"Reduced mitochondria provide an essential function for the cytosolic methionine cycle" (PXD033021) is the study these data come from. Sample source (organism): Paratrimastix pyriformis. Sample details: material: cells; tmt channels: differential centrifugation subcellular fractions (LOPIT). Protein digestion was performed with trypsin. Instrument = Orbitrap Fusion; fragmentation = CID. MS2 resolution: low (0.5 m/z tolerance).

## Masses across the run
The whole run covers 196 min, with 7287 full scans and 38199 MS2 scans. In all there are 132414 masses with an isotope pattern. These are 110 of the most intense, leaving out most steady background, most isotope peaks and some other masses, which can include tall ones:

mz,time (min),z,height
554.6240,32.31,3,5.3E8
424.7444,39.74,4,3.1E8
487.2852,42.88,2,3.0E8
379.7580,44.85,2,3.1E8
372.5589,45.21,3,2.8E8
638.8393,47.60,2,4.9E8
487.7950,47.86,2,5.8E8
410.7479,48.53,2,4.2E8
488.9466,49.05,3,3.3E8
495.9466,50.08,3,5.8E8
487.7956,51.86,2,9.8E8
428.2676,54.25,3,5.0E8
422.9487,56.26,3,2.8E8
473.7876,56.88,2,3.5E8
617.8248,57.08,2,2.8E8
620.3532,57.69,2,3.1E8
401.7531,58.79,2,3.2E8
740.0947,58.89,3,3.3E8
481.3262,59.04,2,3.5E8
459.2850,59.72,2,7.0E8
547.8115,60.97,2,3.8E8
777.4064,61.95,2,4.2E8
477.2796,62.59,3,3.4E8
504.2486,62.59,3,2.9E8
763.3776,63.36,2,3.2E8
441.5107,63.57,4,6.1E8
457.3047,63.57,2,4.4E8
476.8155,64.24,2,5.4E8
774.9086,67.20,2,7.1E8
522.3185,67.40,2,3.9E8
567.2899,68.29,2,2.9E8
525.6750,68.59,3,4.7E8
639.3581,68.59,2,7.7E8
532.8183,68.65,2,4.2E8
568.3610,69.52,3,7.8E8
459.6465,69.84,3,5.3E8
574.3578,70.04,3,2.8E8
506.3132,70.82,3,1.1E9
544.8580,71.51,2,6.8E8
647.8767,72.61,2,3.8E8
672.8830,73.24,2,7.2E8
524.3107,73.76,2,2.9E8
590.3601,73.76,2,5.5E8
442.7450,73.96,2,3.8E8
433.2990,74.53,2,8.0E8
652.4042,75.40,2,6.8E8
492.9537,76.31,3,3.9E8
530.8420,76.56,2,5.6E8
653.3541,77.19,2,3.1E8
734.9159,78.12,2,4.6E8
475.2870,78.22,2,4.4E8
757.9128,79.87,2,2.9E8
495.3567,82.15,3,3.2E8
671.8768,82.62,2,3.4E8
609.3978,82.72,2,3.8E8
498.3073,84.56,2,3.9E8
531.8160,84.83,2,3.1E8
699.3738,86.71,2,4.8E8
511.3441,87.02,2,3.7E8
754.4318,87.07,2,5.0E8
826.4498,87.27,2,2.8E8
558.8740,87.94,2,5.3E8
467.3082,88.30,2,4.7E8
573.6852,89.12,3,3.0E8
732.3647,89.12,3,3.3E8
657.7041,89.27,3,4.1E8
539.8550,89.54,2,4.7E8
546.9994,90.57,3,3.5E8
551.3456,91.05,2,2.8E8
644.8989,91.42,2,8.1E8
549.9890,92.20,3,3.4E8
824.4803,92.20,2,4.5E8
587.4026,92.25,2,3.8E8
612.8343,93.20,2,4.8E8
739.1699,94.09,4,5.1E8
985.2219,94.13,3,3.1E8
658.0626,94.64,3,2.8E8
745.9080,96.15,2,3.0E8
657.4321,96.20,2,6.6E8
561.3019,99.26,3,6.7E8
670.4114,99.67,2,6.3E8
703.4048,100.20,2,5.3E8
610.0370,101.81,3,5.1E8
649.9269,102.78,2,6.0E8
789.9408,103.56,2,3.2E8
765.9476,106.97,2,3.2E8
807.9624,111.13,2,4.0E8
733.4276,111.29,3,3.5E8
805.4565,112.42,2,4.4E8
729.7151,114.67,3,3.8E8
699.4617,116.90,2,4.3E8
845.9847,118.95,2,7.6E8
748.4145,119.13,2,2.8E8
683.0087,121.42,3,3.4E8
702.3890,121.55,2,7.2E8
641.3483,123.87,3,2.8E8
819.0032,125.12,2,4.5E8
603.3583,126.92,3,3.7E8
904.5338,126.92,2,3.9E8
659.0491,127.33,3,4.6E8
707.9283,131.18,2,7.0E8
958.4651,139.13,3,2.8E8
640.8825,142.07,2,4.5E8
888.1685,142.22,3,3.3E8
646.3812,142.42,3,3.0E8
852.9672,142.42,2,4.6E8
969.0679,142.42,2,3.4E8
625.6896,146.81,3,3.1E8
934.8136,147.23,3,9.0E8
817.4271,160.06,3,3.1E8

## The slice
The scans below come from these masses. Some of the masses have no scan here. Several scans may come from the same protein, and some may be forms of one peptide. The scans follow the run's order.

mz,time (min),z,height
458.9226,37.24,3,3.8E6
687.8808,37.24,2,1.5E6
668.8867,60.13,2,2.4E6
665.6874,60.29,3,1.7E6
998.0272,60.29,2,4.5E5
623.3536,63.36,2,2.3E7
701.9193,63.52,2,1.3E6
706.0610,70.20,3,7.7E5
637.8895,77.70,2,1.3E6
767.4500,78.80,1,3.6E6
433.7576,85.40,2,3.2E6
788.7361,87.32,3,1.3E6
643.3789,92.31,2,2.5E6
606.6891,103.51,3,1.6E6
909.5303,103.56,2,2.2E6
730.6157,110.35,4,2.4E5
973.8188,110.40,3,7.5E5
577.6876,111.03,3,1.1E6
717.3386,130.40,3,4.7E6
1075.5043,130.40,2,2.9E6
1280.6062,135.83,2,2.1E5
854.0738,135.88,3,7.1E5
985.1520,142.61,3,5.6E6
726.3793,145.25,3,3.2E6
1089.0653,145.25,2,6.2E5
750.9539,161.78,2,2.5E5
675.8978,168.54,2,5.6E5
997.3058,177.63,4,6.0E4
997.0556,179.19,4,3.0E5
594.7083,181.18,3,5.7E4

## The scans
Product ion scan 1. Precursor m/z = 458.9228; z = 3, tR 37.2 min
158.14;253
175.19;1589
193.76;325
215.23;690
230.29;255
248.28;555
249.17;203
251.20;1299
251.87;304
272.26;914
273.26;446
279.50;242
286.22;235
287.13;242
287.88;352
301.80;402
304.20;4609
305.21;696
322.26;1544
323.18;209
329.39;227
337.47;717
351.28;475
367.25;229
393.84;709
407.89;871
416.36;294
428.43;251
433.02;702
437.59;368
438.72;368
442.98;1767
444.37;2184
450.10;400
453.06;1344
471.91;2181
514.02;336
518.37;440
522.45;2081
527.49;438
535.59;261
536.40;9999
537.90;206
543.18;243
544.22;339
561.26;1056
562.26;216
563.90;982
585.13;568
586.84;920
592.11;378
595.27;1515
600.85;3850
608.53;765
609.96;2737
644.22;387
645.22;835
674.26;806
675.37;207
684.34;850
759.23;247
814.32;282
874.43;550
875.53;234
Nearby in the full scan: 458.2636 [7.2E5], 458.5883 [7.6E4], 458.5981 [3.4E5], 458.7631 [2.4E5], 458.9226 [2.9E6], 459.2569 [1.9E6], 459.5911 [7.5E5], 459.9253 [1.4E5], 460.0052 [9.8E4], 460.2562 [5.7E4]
Match: [TMT6plex]-RDTVIQEER (firm, 99%)
Protein: dihydropyrimidinase (PAPYR_3271, A0ABQ8UQ69)
Marked peaks:
- y1, 175.19
- b2^2, 251.20
- y4-H2O^2, 272.26
- y2, 304.20
- b4^2, 351.28
- b5^2, 407.89
- parent-H2O^3, 453.06
- b6^2, 471.91
- b7^2, 536.40
- y4, 561.26
- y4 13C, 562.26
- b8^2, 600.85
- y5, 674.26
- y5 13C, 675.37
- y7, 874.43
- y7 13C, 875.53

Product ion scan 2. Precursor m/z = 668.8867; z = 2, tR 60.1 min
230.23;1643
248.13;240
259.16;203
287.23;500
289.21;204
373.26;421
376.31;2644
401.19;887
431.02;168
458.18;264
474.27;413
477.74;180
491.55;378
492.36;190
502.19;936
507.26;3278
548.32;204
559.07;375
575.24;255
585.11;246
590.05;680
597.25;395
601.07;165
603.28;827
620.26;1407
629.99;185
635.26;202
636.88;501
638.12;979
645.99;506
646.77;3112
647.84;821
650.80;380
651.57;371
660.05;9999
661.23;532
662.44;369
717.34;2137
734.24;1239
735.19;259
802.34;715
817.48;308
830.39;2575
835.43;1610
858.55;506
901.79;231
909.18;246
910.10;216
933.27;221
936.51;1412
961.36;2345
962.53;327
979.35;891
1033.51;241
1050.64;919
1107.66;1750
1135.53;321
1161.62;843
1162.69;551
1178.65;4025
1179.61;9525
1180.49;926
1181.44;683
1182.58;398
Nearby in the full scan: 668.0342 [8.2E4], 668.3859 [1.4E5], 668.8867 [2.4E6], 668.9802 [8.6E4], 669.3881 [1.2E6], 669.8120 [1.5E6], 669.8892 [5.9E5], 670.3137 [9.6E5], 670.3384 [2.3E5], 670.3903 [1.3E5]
Match: [TMT6plex]-GNTTNIMK[TMT6plex] (firm, 99%)
Protein: Membrane carrier 1 (PAPYR_10343, B0F463)
Marked peaks:
- a1, 259.16
- b1, 287.23
- a2, 373.26
- y1, 376.31
- b2, 401.19
- a3, 474.27
- b3, 502.19
- y2, 507.26
- a4, 575.24
- b4, 603.28
- y3, 620.26
- parent-H2O^2, 660.05
- b5, 717.34
- y4, 734.24
- y4 13C, 735.19
- y5-H2O, 817.48
- b6, 830.39
- y5, 835.43
- y6, 936.51
- b7, 961.36
- b7 13C, 962.53
- y7-NH3, 1033.51
- y7, 1050.64

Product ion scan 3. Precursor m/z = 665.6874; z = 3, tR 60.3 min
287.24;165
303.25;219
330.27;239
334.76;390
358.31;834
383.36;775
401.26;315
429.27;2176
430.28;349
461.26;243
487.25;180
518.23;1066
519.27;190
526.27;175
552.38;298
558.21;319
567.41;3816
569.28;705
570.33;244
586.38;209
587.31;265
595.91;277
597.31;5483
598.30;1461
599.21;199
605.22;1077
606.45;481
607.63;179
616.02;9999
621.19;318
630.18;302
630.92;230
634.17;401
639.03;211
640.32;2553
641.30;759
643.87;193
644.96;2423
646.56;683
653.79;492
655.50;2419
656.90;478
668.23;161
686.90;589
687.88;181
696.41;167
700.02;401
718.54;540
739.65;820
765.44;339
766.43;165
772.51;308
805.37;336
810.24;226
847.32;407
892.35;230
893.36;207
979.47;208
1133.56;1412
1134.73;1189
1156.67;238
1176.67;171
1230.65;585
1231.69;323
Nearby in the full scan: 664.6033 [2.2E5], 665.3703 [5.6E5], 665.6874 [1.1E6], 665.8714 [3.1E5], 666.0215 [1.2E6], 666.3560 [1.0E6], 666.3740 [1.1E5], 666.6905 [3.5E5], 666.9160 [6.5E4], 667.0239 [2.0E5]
Match: [TMT6plex]-GAAPAAPPPGSSSISGGTGAR (firm, 99%)
Protein: Rhomboid family protein (PAPYR_897, A0ABQ8UV05)
Marked peaks:
- b1, 287.24
- a2, 330.27
- b2, 358.31
- a3, 401.26
- b3, 429.27
- b3 13C, 430.28
- y5, 461.26
- y6, 518.23
- y6 13C, 519.27
- b11^2, 552.38
- y13^2, 567.41
- b12^2, 595.91
- b5, 597.31
- b5 13C, 598.30
- y7, 605.22
- y14^2, 616.02
- a6, 640.32
- y15-H2O^2, 655.50
- b14-H2O^2, 686.90
- y16^2, 700.02
- b15^2, 739.65
- b7, 765.44
- b7 13C, 766.43
- y9, 805.37
- y10, 892.35
- y11, 979.47
- y13, 1133.56
- y13 13C, 1134.73
- y14, 1230.65
- y14 13C, 1231.69

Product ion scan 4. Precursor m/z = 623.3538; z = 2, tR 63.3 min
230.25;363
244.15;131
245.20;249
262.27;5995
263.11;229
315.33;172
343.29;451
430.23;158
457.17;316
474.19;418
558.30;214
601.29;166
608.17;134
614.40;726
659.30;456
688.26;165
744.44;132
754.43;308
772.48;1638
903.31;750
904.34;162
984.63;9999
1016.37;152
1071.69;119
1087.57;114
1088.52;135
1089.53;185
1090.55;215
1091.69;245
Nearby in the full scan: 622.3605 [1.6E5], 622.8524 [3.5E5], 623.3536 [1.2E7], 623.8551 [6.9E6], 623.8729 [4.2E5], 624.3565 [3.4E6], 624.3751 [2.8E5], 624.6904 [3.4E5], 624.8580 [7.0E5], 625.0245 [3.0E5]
Match: [TMT6plex]-ISQTIPDSR (firm, 99%)
Protein: Nudix hydrolase domain-containing protein (PAPYR_6204, A0ABQ8UFN4)
Marked peaks:
- y2-NH3, 245.20
- y2, 262.27
- b1, 343.29
- y4-NH3, 457.17
- y4, 474.19
- b3, 558.30
- parent-H2O^2, 614.40
- b4, 659.30
- b5-H2O, 754.43
- b5, 772.48
- y8, 903.31
- y8 13C, 904.34
- b7, 984.63

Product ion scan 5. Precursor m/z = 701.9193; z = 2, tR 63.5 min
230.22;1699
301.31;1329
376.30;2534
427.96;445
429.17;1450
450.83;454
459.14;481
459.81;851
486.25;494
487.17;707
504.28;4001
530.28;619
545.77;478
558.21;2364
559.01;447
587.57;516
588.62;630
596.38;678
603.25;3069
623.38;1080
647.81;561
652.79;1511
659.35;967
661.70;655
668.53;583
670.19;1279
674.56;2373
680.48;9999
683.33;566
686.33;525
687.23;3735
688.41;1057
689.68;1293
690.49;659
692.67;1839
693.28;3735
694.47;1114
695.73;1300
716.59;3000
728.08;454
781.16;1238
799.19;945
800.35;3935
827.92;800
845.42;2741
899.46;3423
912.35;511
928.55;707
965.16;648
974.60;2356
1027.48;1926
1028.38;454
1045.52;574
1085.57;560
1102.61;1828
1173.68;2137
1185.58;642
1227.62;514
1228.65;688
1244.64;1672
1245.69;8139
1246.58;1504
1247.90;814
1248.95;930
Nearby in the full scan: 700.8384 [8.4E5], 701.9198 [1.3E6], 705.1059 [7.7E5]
Match: [TMT6plex]-AQEEIVQK[TMT6plex] (firm, 99%)
Protein: Meiosis-specific nuclear structural protein 1 (PAPYR_3544, A0ABQ8UR29)
Marked peaks:
- b1, 301.31
- y1, 376.30
- b2, 429.17
- y2-H2O, 486.25
- y2-NH3, 487.17
- y2, 504.28
- a3, 530.28
- b3, 558.21
- y3, 603.25
- b4-NH3, 670.19
- b4, 687.23
- b4 13C, 688.41
- parent-H2O^2, 693.28
- y4, 716.59
- b5, 800.35
- y5, 845.42
- b6, 899.46
- y6, 974.60
- b7, 1027.48
- b7 13C, 1028.38
- y7-NH3, 1085.57
- y7, 1102.61

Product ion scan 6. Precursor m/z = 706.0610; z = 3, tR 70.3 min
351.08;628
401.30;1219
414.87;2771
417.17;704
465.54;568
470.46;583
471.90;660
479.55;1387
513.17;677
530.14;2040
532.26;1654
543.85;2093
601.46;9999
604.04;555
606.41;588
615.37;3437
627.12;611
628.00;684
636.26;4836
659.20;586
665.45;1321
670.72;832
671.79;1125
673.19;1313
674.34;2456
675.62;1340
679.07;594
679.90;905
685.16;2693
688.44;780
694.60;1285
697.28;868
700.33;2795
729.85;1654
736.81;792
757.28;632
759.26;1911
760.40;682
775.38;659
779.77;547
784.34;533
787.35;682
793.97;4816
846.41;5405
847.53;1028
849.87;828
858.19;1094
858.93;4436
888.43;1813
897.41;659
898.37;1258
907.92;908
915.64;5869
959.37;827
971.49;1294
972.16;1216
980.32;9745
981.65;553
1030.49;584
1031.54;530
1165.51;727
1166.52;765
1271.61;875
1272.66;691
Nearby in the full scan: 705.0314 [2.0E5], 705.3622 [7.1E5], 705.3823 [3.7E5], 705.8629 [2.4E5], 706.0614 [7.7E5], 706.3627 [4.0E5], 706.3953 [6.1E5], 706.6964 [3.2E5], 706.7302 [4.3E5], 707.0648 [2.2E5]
Match: [TMT6plex]-K[TMT6plex]IQEEDQQEELLR (firm, 99%)
Protein: Meiosis-specific nuclear structural protein 1 (PAPYR_3544, A0ABQ8UR29)
Marked peaks:
- y3, 401.30
- b3^2, 414.87
- b4^2, 479.55
- y4-NH3, 513.17
- y4, 530.14
- b5^2, 543.85
- b6^2, 601.46
- y5, 659.20
- b7^2, 665.45
- b2, 700.33
- b8^2, 729.85
- y6, 787.35
- b9^2, 793.97
- b10^2, 858.93
- y7-H2O, 897.41
- y7-NH3, 898.37
- b12^2, 971.49
- y8, 1030.49

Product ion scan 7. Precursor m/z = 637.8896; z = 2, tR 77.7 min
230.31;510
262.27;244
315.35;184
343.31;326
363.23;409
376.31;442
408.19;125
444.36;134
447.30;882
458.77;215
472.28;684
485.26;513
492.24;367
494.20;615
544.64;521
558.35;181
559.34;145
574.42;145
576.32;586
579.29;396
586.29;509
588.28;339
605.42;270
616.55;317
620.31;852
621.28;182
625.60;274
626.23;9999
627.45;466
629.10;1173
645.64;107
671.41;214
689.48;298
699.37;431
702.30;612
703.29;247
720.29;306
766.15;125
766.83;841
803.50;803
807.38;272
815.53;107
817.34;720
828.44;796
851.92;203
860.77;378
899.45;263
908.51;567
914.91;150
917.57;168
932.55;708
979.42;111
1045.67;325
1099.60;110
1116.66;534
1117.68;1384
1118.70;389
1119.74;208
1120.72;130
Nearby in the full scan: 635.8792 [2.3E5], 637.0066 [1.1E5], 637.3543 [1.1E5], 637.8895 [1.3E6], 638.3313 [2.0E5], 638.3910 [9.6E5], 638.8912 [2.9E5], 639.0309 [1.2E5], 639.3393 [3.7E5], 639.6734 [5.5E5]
Match: [TMT6plex]-LENIEAK[TMT6plex] (good, 95%)
Protein: Meiosis-specific nuclear structural protein 1 (PAPYR_3544, A0ABQ8UR29)
Marked peaks:
- b1, 343.31
- y1, 376.31
- y2, 447.30
- b2, 472.28
- y3, 576.32
- b3, 586.29
- parent-H2O^2, 629.10
- y4, 689.48
- b4, 699.37
- y5, 803.50
- b5, 828.44
- b6, 899.45
- y6, 932.55

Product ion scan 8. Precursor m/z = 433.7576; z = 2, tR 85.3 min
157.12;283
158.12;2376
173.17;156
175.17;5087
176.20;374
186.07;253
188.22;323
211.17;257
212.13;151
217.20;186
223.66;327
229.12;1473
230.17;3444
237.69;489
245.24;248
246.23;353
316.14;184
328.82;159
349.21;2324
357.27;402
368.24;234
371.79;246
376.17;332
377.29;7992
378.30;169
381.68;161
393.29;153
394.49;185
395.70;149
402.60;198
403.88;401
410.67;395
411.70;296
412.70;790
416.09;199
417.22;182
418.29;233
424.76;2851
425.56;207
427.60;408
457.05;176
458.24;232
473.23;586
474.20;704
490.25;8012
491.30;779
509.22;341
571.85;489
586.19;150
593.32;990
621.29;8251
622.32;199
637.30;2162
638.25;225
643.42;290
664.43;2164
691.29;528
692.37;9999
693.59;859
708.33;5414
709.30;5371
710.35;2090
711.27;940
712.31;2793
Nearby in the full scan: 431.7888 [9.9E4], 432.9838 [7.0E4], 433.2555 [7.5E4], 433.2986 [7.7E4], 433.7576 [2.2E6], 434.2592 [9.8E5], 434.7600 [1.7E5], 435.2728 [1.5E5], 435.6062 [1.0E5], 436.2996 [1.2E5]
Match: not identified

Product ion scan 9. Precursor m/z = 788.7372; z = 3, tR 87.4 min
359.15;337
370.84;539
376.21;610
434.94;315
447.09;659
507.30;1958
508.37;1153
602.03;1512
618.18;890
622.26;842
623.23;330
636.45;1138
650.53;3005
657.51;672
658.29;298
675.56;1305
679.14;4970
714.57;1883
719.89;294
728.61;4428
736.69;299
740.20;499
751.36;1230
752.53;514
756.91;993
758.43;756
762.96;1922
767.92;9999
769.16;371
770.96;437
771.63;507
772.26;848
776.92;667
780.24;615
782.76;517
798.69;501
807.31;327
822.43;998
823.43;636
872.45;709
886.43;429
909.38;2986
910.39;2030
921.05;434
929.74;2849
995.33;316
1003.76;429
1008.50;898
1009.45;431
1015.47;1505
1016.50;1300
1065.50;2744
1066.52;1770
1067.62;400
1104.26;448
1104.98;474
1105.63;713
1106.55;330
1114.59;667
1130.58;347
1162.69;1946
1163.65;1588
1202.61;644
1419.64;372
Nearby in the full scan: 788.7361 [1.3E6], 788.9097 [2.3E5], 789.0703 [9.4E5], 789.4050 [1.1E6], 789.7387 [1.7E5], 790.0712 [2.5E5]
Match: [TMT6plex]-ELNATQEFHGVSAEDMK[TMT6plex] (firm, 99%)
Protein: Twinfilin (PAPYR_4858, A0ABQ8UPP7)
Marked peaks:
- b1, 359.15
- y1, 376.21
- y2, 507.30
- y9^2, 602.03
- y3, 622.26
- y3 13C, 623.23
- b9^2, 650.53
- y10^2, 675.56
- b10^2, 679.14
- b11^2, 728.61
- y4, 751.36
- y4 13C, 752.53
- b5, 758.43
- b12-H2O^2, 762.96
- b12^2, 772.26
- b13^2, 807.31
- y5, 822.43
- y5 13C, 823.43
- b6, 886.43
- y6, 909.38
- y6 13C, 910.39
- b15^2, 929.74
- y7, 1008.50
- y7 13C, 1009.45
- b7, 1015.47
- y8, 1065.50
- y8 13C, 1066.52
- b8, 1162.69
- b8 13C, 1163.65
- y9, 1202.61

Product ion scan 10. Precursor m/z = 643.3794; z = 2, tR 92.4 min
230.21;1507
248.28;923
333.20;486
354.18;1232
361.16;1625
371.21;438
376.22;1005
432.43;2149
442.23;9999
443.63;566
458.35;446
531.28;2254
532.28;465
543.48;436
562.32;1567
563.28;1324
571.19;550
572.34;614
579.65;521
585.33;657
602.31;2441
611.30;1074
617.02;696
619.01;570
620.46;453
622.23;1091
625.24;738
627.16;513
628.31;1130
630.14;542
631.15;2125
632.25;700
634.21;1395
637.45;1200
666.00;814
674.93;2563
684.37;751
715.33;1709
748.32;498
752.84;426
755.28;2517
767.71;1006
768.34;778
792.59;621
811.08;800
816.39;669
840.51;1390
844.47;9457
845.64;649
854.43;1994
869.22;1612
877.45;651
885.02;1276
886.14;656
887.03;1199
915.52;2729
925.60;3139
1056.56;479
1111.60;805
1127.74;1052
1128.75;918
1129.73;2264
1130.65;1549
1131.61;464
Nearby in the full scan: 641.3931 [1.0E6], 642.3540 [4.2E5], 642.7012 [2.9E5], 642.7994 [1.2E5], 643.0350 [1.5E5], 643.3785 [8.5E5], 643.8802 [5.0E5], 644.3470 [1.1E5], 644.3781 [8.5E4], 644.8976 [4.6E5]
Match: [TMT6plex]-MAVALEAPVR (firm, 99%)
Protein: Twinfilin (PAPYR_4858, A0ABQ8UPP7)
Marked peaks:
- a1, 333.20
- y3-NH3, 354.18
- b1, 361.16
- y3, 371.21
- y4, 442.23
- b3, 531.28
- b3 13C, 532.28
- y5, 571.19
- b4-NH3, 585.33
- b4, 602.31
- parent-H2O^2, 634.21
- y6, 684.37
- b5, 715.33
- y7, 755.28
- a6, 816.39
- b6, 844.47
- b6 13C, 845.64
- y8, 854.43
- b7, 915.52
- y9, 925.60
- b9, 1111.60

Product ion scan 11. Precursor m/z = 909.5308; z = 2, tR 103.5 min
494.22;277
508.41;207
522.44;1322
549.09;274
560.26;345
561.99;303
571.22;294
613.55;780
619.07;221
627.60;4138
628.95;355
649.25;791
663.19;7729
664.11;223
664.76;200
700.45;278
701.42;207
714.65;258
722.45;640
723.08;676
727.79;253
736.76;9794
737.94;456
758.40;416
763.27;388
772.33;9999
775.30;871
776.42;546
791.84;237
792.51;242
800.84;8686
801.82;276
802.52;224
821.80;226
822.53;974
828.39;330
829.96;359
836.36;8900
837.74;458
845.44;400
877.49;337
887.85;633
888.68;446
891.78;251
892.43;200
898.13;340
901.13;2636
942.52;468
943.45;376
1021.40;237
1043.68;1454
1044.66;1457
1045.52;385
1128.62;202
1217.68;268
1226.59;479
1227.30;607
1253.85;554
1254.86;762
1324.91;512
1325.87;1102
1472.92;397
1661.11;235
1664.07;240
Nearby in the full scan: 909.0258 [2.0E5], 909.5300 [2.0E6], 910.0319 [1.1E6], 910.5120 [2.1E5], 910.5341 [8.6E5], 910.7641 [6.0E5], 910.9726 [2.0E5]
Match: [TMT6plex]-LK[TMT6plex]QNTPLAFAGAE (firm, 99%)
Protein: DJ-1/PfpI domain-containing protein (PAPYR_1665, A0ABQ8UU51)
Marked peaks:
- y5, 494.22
- b7^2, 627.60
- b8^2, 663.19
- b2, 700.45
- b9^2, 736.76
- b10^2, 772.33
- y8, 775.30
- y8 13C, 776.42
- a3 or b11^2, 800.84
- b3, 828.39
- b12^2, 836.36
- b4, 942.52
- b5, 1043.68
- b7, 1253.85
- b8, 1324.91

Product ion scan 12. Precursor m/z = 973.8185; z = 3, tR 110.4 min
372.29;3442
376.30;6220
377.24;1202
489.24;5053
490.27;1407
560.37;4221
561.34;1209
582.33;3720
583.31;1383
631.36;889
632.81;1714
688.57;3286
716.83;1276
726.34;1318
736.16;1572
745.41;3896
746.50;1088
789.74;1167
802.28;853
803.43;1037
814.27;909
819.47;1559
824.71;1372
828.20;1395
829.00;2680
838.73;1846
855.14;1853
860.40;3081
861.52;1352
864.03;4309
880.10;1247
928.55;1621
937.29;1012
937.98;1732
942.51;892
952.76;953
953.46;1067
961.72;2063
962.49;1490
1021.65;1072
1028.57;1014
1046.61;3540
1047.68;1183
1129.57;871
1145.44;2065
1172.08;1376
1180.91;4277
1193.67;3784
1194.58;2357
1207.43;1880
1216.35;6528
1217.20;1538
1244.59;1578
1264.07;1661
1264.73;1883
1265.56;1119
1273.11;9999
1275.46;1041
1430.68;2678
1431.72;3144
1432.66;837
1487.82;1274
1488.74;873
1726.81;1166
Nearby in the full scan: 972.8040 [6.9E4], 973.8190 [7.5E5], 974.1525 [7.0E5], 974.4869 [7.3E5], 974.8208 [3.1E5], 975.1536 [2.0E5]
Match: [TMT6plex]-AAPLGSSSNDDGEGPAAFADGDGAALK[TMT6plex] (firm, 99%)
Protein: Uncharacterized protein (PAPYR_3197, A0ABQ8USQ7)
Marked peaks:
- b2, 372.29
- y1, 376.30
- y1 13C, 377.24
- y2, 489.24
- y2 13C, 490.27
- y3, 560.37
- y3 13C, 561.34
- b4, 582.33
- b4 13C, 583.31
- y4, 631.36
- y11^2, 632.81
- y5, 688.57
- y13^2, 716.83
- b6, 726.34
- y14^2, 745.41
- y6, 803.43
- b16-H2O^2, 819.47
- y16^2, 838.73
- b17-H2O^2, 855.14
- y7, 860.40
- y7 13C, 861.52
- b17^2, 864.03
- b18-H2O^2, 928.55
- y18^2, 953.46
- b20-H2O^2, 1021.65
- y9-H2O, 1028.57
- y9, 1046.61
- y9 13C, 1047.68
- b10, 1129.57
- b23^2, 1145.44
- b24^2, 1180.91
- y10, 1193.67
- y10 13C, 1194.58
- b25^2, 1216.35
- b11, 1244.59
- y11, 1264.73
- y11 13C, 1265.56
- b13, 1430.68
- b14, 1487.82
- b14 13C, 1488.74
- b17, 1726.81

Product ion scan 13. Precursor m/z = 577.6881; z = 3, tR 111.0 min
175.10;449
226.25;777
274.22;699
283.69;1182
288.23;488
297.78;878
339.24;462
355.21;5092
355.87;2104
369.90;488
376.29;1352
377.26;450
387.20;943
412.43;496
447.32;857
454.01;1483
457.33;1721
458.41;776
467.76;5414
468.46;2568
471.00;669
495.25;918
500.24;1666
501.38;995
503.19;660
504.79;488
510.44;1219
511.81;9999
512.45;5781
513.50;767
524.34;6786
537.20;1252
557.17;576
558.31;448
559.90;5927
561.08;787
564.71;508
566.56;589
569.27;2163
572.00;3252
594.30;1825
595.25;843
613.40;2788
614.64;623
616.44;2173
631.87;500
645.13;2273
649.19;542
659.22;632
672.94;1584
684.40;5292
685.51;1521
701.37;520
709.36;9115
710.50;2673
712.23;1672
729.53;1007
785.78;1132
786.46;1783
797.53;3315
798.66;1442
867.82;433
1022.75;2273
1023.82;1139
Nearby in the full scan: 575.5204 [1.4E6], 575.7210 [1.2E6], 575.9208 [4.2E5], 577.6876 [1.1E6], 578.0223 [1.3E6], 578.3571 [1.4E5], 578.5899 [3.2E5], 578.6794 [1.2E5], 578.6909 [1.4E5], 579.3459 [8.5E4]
Match: [TMT6plex]-NLHDPQLALLLVR (firm, 99%)
Protein: DmX protein 2 (PAPYR_9463, A0ABQ8UBZ1)
Marked peaks:
- y1, 175.10
- y2, 274.22
- b3^2, 297.78
- b4^2, 355.21
- y3, 387.20
- b2, 457.33
- b6^2, 467.76
- y4, 500.24
- y9^2, 511.81
- b7^2, 524.34
- b8^2, 559.90
- y10^2, 569.27
- parent-H2O^3, 572.00
- b3, 594.30
- b3 13C, 595.25
- y5, 613.40
- b9^2, 616.44
- b10^2, 672.94
- y6, 684.40
- y6 13C, 685.51
- b4, 709.36
- b4 13C, 710.50
- b11^2, 729.53
- y7, 797.53
- y7 13C, 798.66
- y9, 1022.75
- y9 13C, 1023.82

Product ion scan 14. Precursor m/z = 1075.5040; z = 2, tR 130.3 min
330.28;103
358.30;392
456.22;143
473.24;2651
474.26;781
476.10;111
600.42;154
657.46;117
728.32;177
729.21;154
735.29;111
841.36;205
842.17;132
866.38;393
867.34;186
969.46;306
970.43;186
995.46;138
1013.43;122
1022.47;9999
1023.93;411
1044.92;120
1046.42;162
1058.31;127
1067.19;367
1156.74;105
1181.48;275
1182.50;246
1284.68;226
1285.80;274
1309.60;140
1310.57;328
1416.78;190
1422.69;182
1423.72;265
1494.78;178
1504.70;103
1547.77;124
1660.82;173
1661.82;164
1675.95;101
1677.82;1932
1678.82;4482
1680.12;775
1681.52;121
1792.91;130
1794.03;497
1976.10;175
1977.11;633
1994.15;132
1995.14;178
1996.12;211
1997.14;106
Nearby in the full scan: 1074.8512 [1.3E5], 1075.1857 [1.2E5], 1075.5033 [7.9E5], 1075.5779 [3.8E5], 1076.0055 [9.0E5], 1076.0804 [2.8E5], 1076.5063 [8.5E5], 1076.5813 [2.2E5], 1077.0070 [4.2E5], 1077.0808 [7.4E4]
Match: [TMT6plex]-QDPSALQWEMMQWDR (firm, 99%)
Protein: Nudix hydrolase domain-containing protein (PAPYR_6204, A0ABQ8UFN4)
Marked peaks:
- b1, 358.30
- b2, 473.24
- b2 13C, 474.26
- y5, 735.29
- b6, 841.36
- b6 13C, 842.17
- y6, 866.38
- y6 13C, 867.34
- b7, 969.46
- b7 13C, 970.43
- y8, 1181.48
- y8 13C, 1182.50
- b9, 1284.68
- y13, 1677.82

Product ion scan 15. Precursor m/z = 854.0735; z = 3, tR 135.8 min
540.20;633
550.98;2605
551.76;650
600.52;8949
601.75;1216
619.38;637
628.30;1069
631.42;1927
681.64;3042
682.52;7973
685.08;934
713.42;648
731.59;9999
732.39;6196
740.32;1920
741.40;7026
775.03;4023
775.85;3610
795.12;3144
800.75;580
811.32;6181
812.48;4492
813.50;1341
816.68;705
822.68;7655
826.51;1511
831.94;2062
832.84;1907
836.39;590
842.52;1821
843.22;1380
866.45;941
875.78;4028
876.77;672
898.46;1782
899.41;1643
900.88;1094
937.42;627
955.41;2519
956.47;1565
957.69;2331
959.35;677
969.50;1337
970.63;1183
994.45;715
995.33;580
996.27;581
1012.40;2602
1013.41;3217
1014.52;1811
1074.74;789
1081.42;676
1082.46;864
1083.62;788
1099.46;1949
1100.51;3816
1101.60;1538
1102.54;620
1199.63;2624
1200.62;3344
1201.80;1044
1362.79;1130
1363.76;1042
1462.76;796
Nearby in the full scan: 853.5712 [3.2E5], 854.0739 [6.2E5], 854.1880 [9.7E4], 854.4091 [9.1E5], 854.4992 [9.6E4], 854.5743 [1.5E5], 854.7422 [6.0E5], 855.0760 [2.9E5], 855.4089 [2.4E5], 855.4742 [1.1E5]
Match: [TMT6plex]-VNTDYFMVYVSGGSPSSYAMR (firm, 99%)
Protein: DJ-1/PfpI domain-containing protein (PAPYR_1665, A0ABQ8UU51)
Marked peaks:
- y4, 540.20
- y13^2, 681.64
- b10^2, 731.59
- b11^2, 775.03
- y7, 811.32
- b13^2, 831.94
- b14-H2O^2, 866.45
- b14^2, 875.78
- y8, 898.46
- y9-H2O, 937.42
- y9, 955.41
- y9 13C, 956.47
- b6, 969.50
- y10-H2O, 994.45
- y10, 1012.40
- y11-H2O, 1081.42
- b7-H2O or y11-NH3, 1082.46
- y11, 1099.46
- b7, 1100.51
- b7 13C, 1101.60
- b8, 1199.63
- b9, 1362.79
- b9 13C, 1363.76

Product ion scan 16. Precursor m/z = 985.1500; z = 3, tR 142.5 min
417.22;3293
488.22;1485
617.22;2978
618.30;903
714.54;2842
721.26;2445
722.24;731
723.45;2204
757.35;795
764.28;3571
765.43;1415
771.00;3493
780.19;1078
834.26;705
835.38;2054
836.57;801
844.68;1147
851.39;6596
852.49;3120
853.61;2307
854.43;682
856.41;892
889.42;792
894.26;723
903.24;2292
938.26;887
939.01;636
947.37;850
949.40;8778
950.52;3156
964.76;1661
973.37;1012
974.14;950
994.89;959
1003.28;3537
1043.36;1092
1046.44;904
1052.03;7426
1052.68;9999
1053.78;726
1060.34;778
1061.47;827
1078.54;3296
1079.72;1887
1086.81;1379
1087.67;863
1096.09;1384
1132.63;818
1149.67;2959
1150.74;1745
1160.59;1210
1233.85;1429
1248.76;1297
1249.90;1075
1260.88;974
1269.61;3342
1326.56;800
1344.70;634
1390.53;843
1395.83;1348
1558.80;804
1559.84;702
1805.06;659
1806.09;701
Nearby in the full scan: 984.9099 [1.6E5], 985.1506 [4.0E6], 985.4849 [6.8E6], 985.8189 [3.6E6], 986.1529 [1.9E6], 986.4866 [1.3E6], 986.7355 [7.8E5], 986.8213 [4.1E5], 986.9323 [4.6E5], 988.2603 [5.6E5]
Match: not identified

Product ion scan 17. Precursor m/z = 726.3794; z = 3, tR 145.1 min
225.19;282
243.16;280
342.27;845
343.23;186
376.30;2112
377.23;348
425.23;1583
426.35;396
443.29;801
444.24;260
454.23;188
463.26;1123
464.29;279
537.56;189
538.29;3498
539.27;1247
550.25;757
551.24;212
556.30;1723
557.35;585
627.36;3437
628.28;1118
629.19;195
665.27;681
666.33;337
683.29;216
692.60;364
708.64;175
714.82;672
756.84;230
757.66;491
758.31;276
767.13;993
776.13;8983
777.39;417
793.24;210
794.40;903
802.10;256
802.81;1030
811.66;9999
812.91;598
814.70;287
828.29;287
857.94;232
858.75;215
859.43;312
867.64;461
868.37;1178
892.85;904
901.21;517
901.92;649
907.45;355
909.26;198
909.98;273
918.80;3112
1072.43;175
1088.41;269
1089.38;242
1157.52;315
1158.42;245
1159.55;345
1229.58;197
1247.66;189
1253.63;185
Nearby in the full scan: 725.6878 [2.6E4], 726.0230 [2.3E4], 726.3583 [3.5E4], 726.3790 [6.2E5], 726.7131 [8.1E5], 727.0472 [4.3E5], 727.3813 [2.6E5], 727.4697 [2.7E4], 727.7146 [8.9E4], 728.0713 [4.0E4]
Match: [Acetyl]-SLVTIAPEC[Carbamidomethyl]ASVLEDSSK[TMT6plex] (firm, 99%)
Protein: Twinfilin (PAPYR_4858, A0ABQ8UPP7)
Marked peaks:
- b2-H2O, 225.19
- b2, 243.16
- b3, 342.27
- y1, 376.30
- y1 13C, 377.23
- b4-H2O, 425.23
- b4-H2O 13C, 426.35
- b4, 443.29
- b4 13C, 444.24
- y2, 463.26
- y2 13C, 464.29
- b5-H2O, 538.29
- b5-H2O 13C, 539.27
- y3, 550.25
- y3 13C, 551.24
- b5, 556.30
- b5 13C, 557.35
- b6, 627.36
- b6 13C, 628.28
- y4, 665.27
- y4 13C, 666.33
- b14^2, 756.84
- y12-H2O^2, 767.13
- y12^2, 776.13
- y5-NH3, 777.39
- y5, 794.40
- y13-NH3^2 or y13-H2O^2, 802.81
- y13^2, 811.66
- b16^2, 857.94
- y14^2, 868.37
- b17-H2O^2 or b17-NH3^2, 892.85
- y6, 907.45
- y15^2, 918.80

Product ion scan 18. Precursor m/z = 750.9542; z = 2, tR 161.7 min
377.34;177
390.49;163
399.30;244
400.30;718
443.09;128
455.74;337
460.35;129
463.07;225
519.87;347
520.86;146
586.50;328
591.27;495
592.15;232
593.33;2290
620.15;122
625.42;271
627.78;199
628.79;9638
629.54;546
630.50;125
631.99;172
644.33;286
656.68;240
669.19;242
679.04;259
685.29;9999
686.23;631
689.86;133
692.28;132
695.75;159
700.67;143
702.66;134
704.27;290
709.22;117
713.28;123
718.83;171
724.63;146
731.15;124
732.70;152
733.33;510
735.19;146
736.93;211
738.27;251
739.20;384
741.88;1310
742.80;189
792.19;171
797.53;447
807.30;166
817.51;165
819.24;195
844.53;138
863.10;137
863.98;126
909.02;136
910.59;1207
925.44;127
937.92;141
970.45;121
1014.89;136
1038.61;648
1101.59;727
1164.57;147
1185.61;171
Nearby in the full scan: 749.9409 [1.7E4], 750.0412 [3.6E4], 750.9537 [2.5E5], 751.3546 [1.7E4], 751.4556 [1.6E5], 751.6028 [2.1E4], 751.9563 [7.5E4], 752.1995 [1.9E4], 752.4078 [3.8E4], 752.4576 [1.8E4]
Match: [TMT6plex]-AVPQTAIQFALL (good, 90%)
Protein: Membrane carrier 1 (PAPYR_10343, B0F463)
Marked peaks:
- b2, 400.30
- y5, 591.27
- y5 13C, 592.15
- b4, 625.42
- parent-H2O^2, 741.88
- b6, 797.53
- b7, 910.59
- b8, 1038.61
- y10, 1101.59

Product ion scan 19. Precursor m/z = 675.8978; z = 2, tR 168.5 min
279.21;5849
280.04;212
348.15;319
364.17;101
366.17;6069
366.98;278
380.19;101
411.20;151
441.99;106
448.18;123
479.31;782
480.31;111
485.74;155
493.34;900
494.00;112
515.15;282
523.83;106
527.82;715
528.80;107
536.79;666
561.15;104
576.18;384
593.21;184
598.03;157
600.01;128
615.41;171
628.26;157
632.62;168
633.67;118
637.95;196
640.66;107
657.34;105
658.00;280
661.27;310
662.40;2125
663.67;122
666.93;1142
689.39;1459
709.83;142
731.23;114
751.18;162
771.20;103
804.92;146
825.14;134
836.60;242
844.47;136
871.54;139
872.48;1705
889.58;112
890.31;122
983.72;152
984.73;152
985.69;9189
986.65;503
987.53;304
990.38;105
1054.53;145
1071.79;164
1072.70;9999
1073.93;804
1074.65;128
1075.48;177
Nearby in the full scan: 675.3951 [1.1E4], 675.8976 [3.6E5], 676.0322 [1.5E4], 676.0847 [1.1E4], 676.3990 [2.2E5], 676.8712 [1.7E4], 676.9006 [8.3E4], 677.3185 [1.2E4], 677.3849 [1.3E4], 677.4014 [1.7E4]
Match: [TMT6plex]-LTAFPLISPY (firm, 99%)
Protein: Membrane carrier 1 (PAPYR_10343, B0F463)
Marked peaks:
- y2, 279.21
- y3-H2O, 348.15
- y3, 366.17
- y3 13C, 366.98
- y4, 479.31
- y4 13C, 480.31
- b4, 662.40
- parent-H2O^2, 666.93
- y6, 689.39
- y7, 836.60
- b6, 872.48
- b7, 985.69
- b7 13C, 986.65
- b8, 1072.70

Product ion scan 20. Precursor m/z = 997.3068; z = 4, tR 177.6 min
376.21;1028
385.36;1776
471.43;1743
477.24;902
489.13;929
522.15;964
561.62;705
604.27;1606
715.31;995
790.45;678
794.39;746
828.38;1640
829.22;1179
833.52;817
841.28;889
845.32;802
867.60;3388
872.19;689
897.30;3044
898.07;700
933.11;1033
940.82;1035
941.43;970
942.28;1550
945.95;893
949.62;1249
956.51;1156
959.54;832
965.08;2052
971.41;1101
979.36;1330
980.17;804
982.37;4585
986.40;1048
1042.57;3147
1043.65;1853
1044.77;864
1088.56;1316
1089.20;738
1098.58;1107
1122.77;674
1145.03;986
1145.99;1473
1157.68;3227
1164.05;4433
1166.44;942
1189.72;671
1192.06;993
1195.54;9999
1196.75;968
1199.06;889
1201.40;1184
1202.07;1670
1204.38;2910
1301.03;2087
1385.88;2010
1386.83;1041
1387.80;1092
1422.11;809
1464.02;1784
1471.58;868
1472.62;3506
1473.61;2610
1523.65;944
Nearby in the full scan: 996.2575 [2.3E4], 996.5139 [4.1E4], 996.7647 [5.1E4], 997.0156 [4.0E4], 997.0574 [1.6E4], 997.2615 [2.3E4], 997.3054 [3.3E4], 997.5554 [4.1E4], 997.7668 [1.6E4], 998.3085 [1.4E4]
Match: [TMT6plex]-GADIEILTPN[Deamidated]GGDLTIADFVK[TMT6plex]PDYIIANTIPIR via the M+1 peak (tentative, 50%); [TMT6plex]-GADIEILTPNGGDLTIADFVK[TMT6plex]PDYIIAN[Deamidated]TIPIR via the M+1 peak (speculative, 30%)
Protein: DJ-1/PfpI domain-containing protein (PAPYR_1665, A0ABQ8UU51), if the peptide is right
Marked peaks for the first candidate:
- y3, 385.36
- b5, 715.31
- b6, 828.38
- y13^2, 872.19
- y8 or b16-H2O^2, 897.30
- b7 or b17^2, 941.43
- y24^3, 949.62
- b8, 1042.57
- b8 13C, 1043.65
- y17^2, 1088.56
- y18^2, 1145.03
- y19^2, 1195.54
- b21^2, 1301.03
- y12, 1385.88
- y12 13C, 1386.83
- y25^2, 1472.62

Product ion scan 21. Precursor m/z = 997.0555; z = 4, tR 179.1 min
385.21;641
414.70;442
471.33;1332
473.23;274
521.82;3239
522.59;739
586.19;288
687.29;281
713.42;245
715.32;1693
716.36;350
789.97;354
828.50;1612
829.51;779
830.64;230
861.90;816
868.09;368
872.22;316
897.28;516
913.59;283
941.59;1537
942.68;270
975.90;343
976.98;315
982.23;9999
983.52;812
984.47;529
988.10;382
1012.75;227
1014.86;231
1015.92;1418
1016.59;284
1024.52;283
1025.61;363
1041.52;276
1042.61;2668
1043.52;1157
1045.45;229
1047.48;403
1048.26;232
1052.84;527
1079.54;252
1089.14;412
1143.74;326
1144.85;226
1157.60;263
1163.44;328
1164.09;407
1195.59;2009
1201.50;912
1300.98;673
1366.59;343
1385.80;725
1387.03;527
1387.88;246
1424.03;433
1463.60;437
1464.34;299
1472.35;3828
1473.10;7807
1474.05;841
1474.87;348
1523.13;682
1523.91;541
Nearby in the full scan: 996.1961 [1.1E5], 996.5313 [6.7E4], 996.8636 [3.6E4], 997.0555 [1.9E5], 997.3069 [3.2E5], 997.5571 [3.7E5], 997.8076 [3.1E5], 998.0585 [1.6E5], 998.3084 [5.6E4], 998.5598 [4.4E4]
Match: [TMT6plex]-GADIEILTPN[Deamidated]GGDLTIADFVK[TMT6plex]PDYIIANTIPIR (fair, 70%)
Protein: DJ-1/PfpI domain-containing protein (PAPYR_1665, A0ABQ8UU51), if the peptide is right
Marked peaks:
- y3, 385.21
- b7^2, 471.33
- b3, 473.23
- b8^2, 521.82
- y6, 713.42
- b5, 715.32
- b5 13C, 716.36
- b6, 828.50
- b6 13C, 829.51
- a7, 913.59
- b7, 941.59
- b7 13C, 942.68
- y25^3, 982.23
- y26^3, 1015.92
- b8, 1042.61
- b8 13C, 1043.52
- y16^2, 1052.84
- y19^2, 1195.59
- y12, 1385.80
- y24^2, 1424.03
- y25^2, 1472.35

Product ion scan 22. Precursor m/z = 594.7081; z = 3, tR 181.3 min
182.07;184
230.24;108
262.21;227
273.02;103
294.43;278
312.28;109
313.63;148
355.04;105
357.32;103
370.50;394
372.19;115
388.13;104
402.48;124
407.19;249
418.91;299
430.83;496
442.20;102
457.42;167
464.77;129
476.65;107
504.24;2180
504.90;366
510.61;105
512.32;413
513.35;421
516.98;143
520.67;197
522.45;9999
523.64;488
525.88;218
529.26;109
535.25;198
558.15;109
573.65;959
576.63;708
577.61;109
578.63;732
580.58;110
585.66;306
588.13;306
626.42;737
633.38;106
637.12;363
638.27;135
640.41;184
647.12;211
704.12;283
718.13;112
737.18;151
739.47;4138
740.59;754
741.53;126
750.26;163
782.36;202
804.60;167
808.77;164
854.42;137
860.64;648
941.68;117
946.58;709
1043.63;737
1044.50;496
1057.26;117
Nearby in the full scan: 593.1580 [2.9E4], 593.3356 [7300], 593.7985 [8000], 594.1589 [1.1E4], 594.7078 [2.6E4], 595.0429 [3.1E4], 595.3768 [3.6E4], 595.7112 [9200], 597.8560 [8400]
Match: [TMT6plex]-GLLLLPPVLFLDSR (firm, 99%)
Protein: tRNA-splicing endonuclease positive effector (PAPYR_8137, A0ABQ8UFD1)
Marked peaks:
- y2, 262.21
- b3, 513.35
- y9^2, 522.45
- b9^2, 573.65
- b4, 626.42
- y5, 637.12
- y5 13C, 638.27
- b10^2, 647.12
- b5, 739.47
- b5 13C, 740.59
- y8, 946.58
- y9, 1043.63
- y9 13C, 1044.50

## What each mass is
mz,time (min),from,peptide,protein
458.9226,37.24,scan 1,[TMT6plex]-RDTVIQEER,dihydropyrimidinase (A0ABQ8UQ69)
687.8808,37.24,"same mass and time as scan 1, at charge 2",[TMT6plex]-RDTVIQEER,dihydropyrimidinase (A0ABQ8UQ69)
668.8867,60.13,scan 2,[TMT6plex]-GNTTNIMK[TMT6plex],Membrane carrier 1 (B0F463)
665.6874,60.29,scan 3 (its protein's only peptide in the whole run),[TMT6plex]-GAAPAAPPPGSSSISGGTGAR,Rhomboid family protein (A0ABQ8UV05) (rests on one peptide)
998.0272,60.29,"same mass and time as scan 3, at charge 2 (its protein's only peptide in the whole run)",[TMT6plex]-GAAPAAPPPGSSSISGGTGAR,Rhomboid family protein (A0ABQ8UV05) (rests on one peptide)
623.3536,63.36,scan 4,[TMT6plex]-ISQTIPDSR,Nudix hydrolase domain-containing protein (A0ABQ8UFN4)
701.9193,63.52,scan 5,[TMT6plex]-AQEEIVQK[TMT6plex],Meiosis-specific nuclear structural protein 1 (A0ABQ8UR29)
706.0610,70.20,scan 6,[TMT6plex]-K[TMT6plex]IQEEDQQEELLR,Meiosis-specific nuclear structural protein 1 (A0ABQ8UR29)
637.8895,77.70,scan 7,[TMT6plex]-LENIEAK[TMT6plex],Meiosis-specific nuclear structural protein 1 (A0ABQ8UR29)
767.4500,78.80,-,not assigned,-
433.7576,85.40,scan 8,not assigned,-
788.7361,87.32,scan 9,[TMT6plex]-ELNATQEFHGVSAEDMK[TMT6plex],Twinfilin (A0ABQ8UPP7)
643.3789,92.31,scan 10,[TMT6plex]-MAVALEAPVR,Twinfilin (A0ABQ8UPP7)
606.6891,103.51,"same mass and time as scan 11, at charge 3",[TMT6plex]-LK[TMT6plex]QNTPLAFAGAE,DJ-1/PfpI domain-containing protein (A0ABQ8UU51)
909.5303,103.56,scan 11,[TMT6plex]-LK[TMT6plex]QNTPLAFAGAE,DJ-1/PfpI domain-containing protein (A0ABQ8UU51)
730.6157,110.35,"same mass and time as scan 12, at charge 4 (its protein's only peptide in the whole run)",[TMT6plex]-AAPLGSSSNDDGEGPAAFADGDGAALK[TMT6plex],Uncharacterized protein (A0ABQ8USQ7) (rests on one peptide)
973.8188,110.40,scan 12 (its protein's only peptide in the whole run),[TMT6plex]-AAPLGSSSNDDGEGPAAFADGDGAALK[TMT6plex],Uncharacterized protein (A0ABQ8USQ7) (rests on one peptide)
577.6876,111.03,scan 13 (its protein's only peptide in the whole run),[TMT6plex]-NLHDPQLALLLVR,DmX protein 2 (A0ABQ8UBZ1) (rests on one peptide)
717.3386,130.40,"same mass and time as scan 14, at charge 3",[TMT6plex]-QDPSALQWEMMQWDR,Nudix hydrolase domain-containing protein (A0ABQ8UFN4)
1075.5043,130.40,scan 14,[TMT6plex]-QDPSALQWEMMQWDR,Nudix hydrolase domain-containing protein (A0ABQ8UFN4)
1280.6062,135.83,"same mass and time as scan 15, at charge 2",[TMT6plex]-VNTDYFMVYVSGGSPSSYAMR,DJ-1/PfpI domain-containing protein (A0ABQ8UU51)
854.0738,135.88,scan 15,[TMT6plex]-VNTDYFMVYVSGGSPSSYAMR,DJ-1/PfpI domain-containing protein (A0ABQ8UU51)
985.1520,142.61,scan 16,not assigned,-
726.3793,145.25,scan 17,[Acetyl]-SLVTIAPEC[Carbamidomethyl]ASVLEDSSK[TMT6plex],Twinfilin (A0ABQ8UPP7)
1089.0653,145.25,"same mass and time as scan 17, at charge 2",[Acetyl]-SLVTIAPEC[Carbamidomethyl]ASVLEDSSK[TMT6plex],Twinfilin (A0ABQ8UPP7)
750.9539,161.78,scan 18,[TMT6plex]-AVPQTAIQFALL,Membrane carrier 1 (B0F463)
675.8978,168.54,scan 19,[TMT6plex]-LTAFPLISPY,Membrane carrier 1 (B0F463)
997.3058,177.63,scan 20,[TMT6plex]-GADIEILTPN[Deamidated]GGDLTIADFVK[TMT6plex]PDYIIANTIPIR via the M+1 peak (uncertain),"DJ-1/PfpI domain-containing protein (A0ABQ8UU51), if the peptide is right"
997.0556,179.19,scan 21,[TMT6plex]-GADIEILTPN[Deamidated]GGDLTIADFVK[TMT6plex]PDYIIANTIPIR (uncertain),"DJ-1/PfpI domain-containing protein (A0ABQ8UU51), if the peptide is right"
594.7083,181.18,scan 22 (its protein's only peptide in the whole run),[TMT6plex]-GLLLLPPVLFLDSR,tRNA-splicing endonuclease positive effector (A0ABQ8UFD1) (rests on one peptide)

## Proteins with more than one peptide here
- Scans 2, 18 and 19: 3 peptides of Membrane carrier 1 (PAPYR_10343, B0F463). These scans cover residues 78-87 and 235-254 of its 282 residues.
- Scans 4 and 14: 2 peptides of Nudix hydrolase domain-containing protein (PAPYR_6204, A0ABQ8UFN4). These scans cover residues 41-49 and 135-149 of its 369 residues.
- Scans 5, 6 and 7: 3 peptides of Meiosis-specific nuclear structural protein 1 (PAPYR_3544, A0ABQ8UR29). These scans cover residues 131-138, 140-146 and 180-192 of its 609 residues.
- Scans 9, 10 and 17: 3 peptides of Twinfilin (PAPYR_4858, A0ABQ8UPP7). These scans cover residues 2-19, 99-115 and 159-168 of its 427 residues.
- Scans 11 and 15: 2 peptides of DJ-1/PfpI domain-containing protein (PAPYR_1665, A0ABQ8UU51). These scans cover residues 110-130 and 541-553 of its 553 residues. Scans 20 and 21 may belong here too.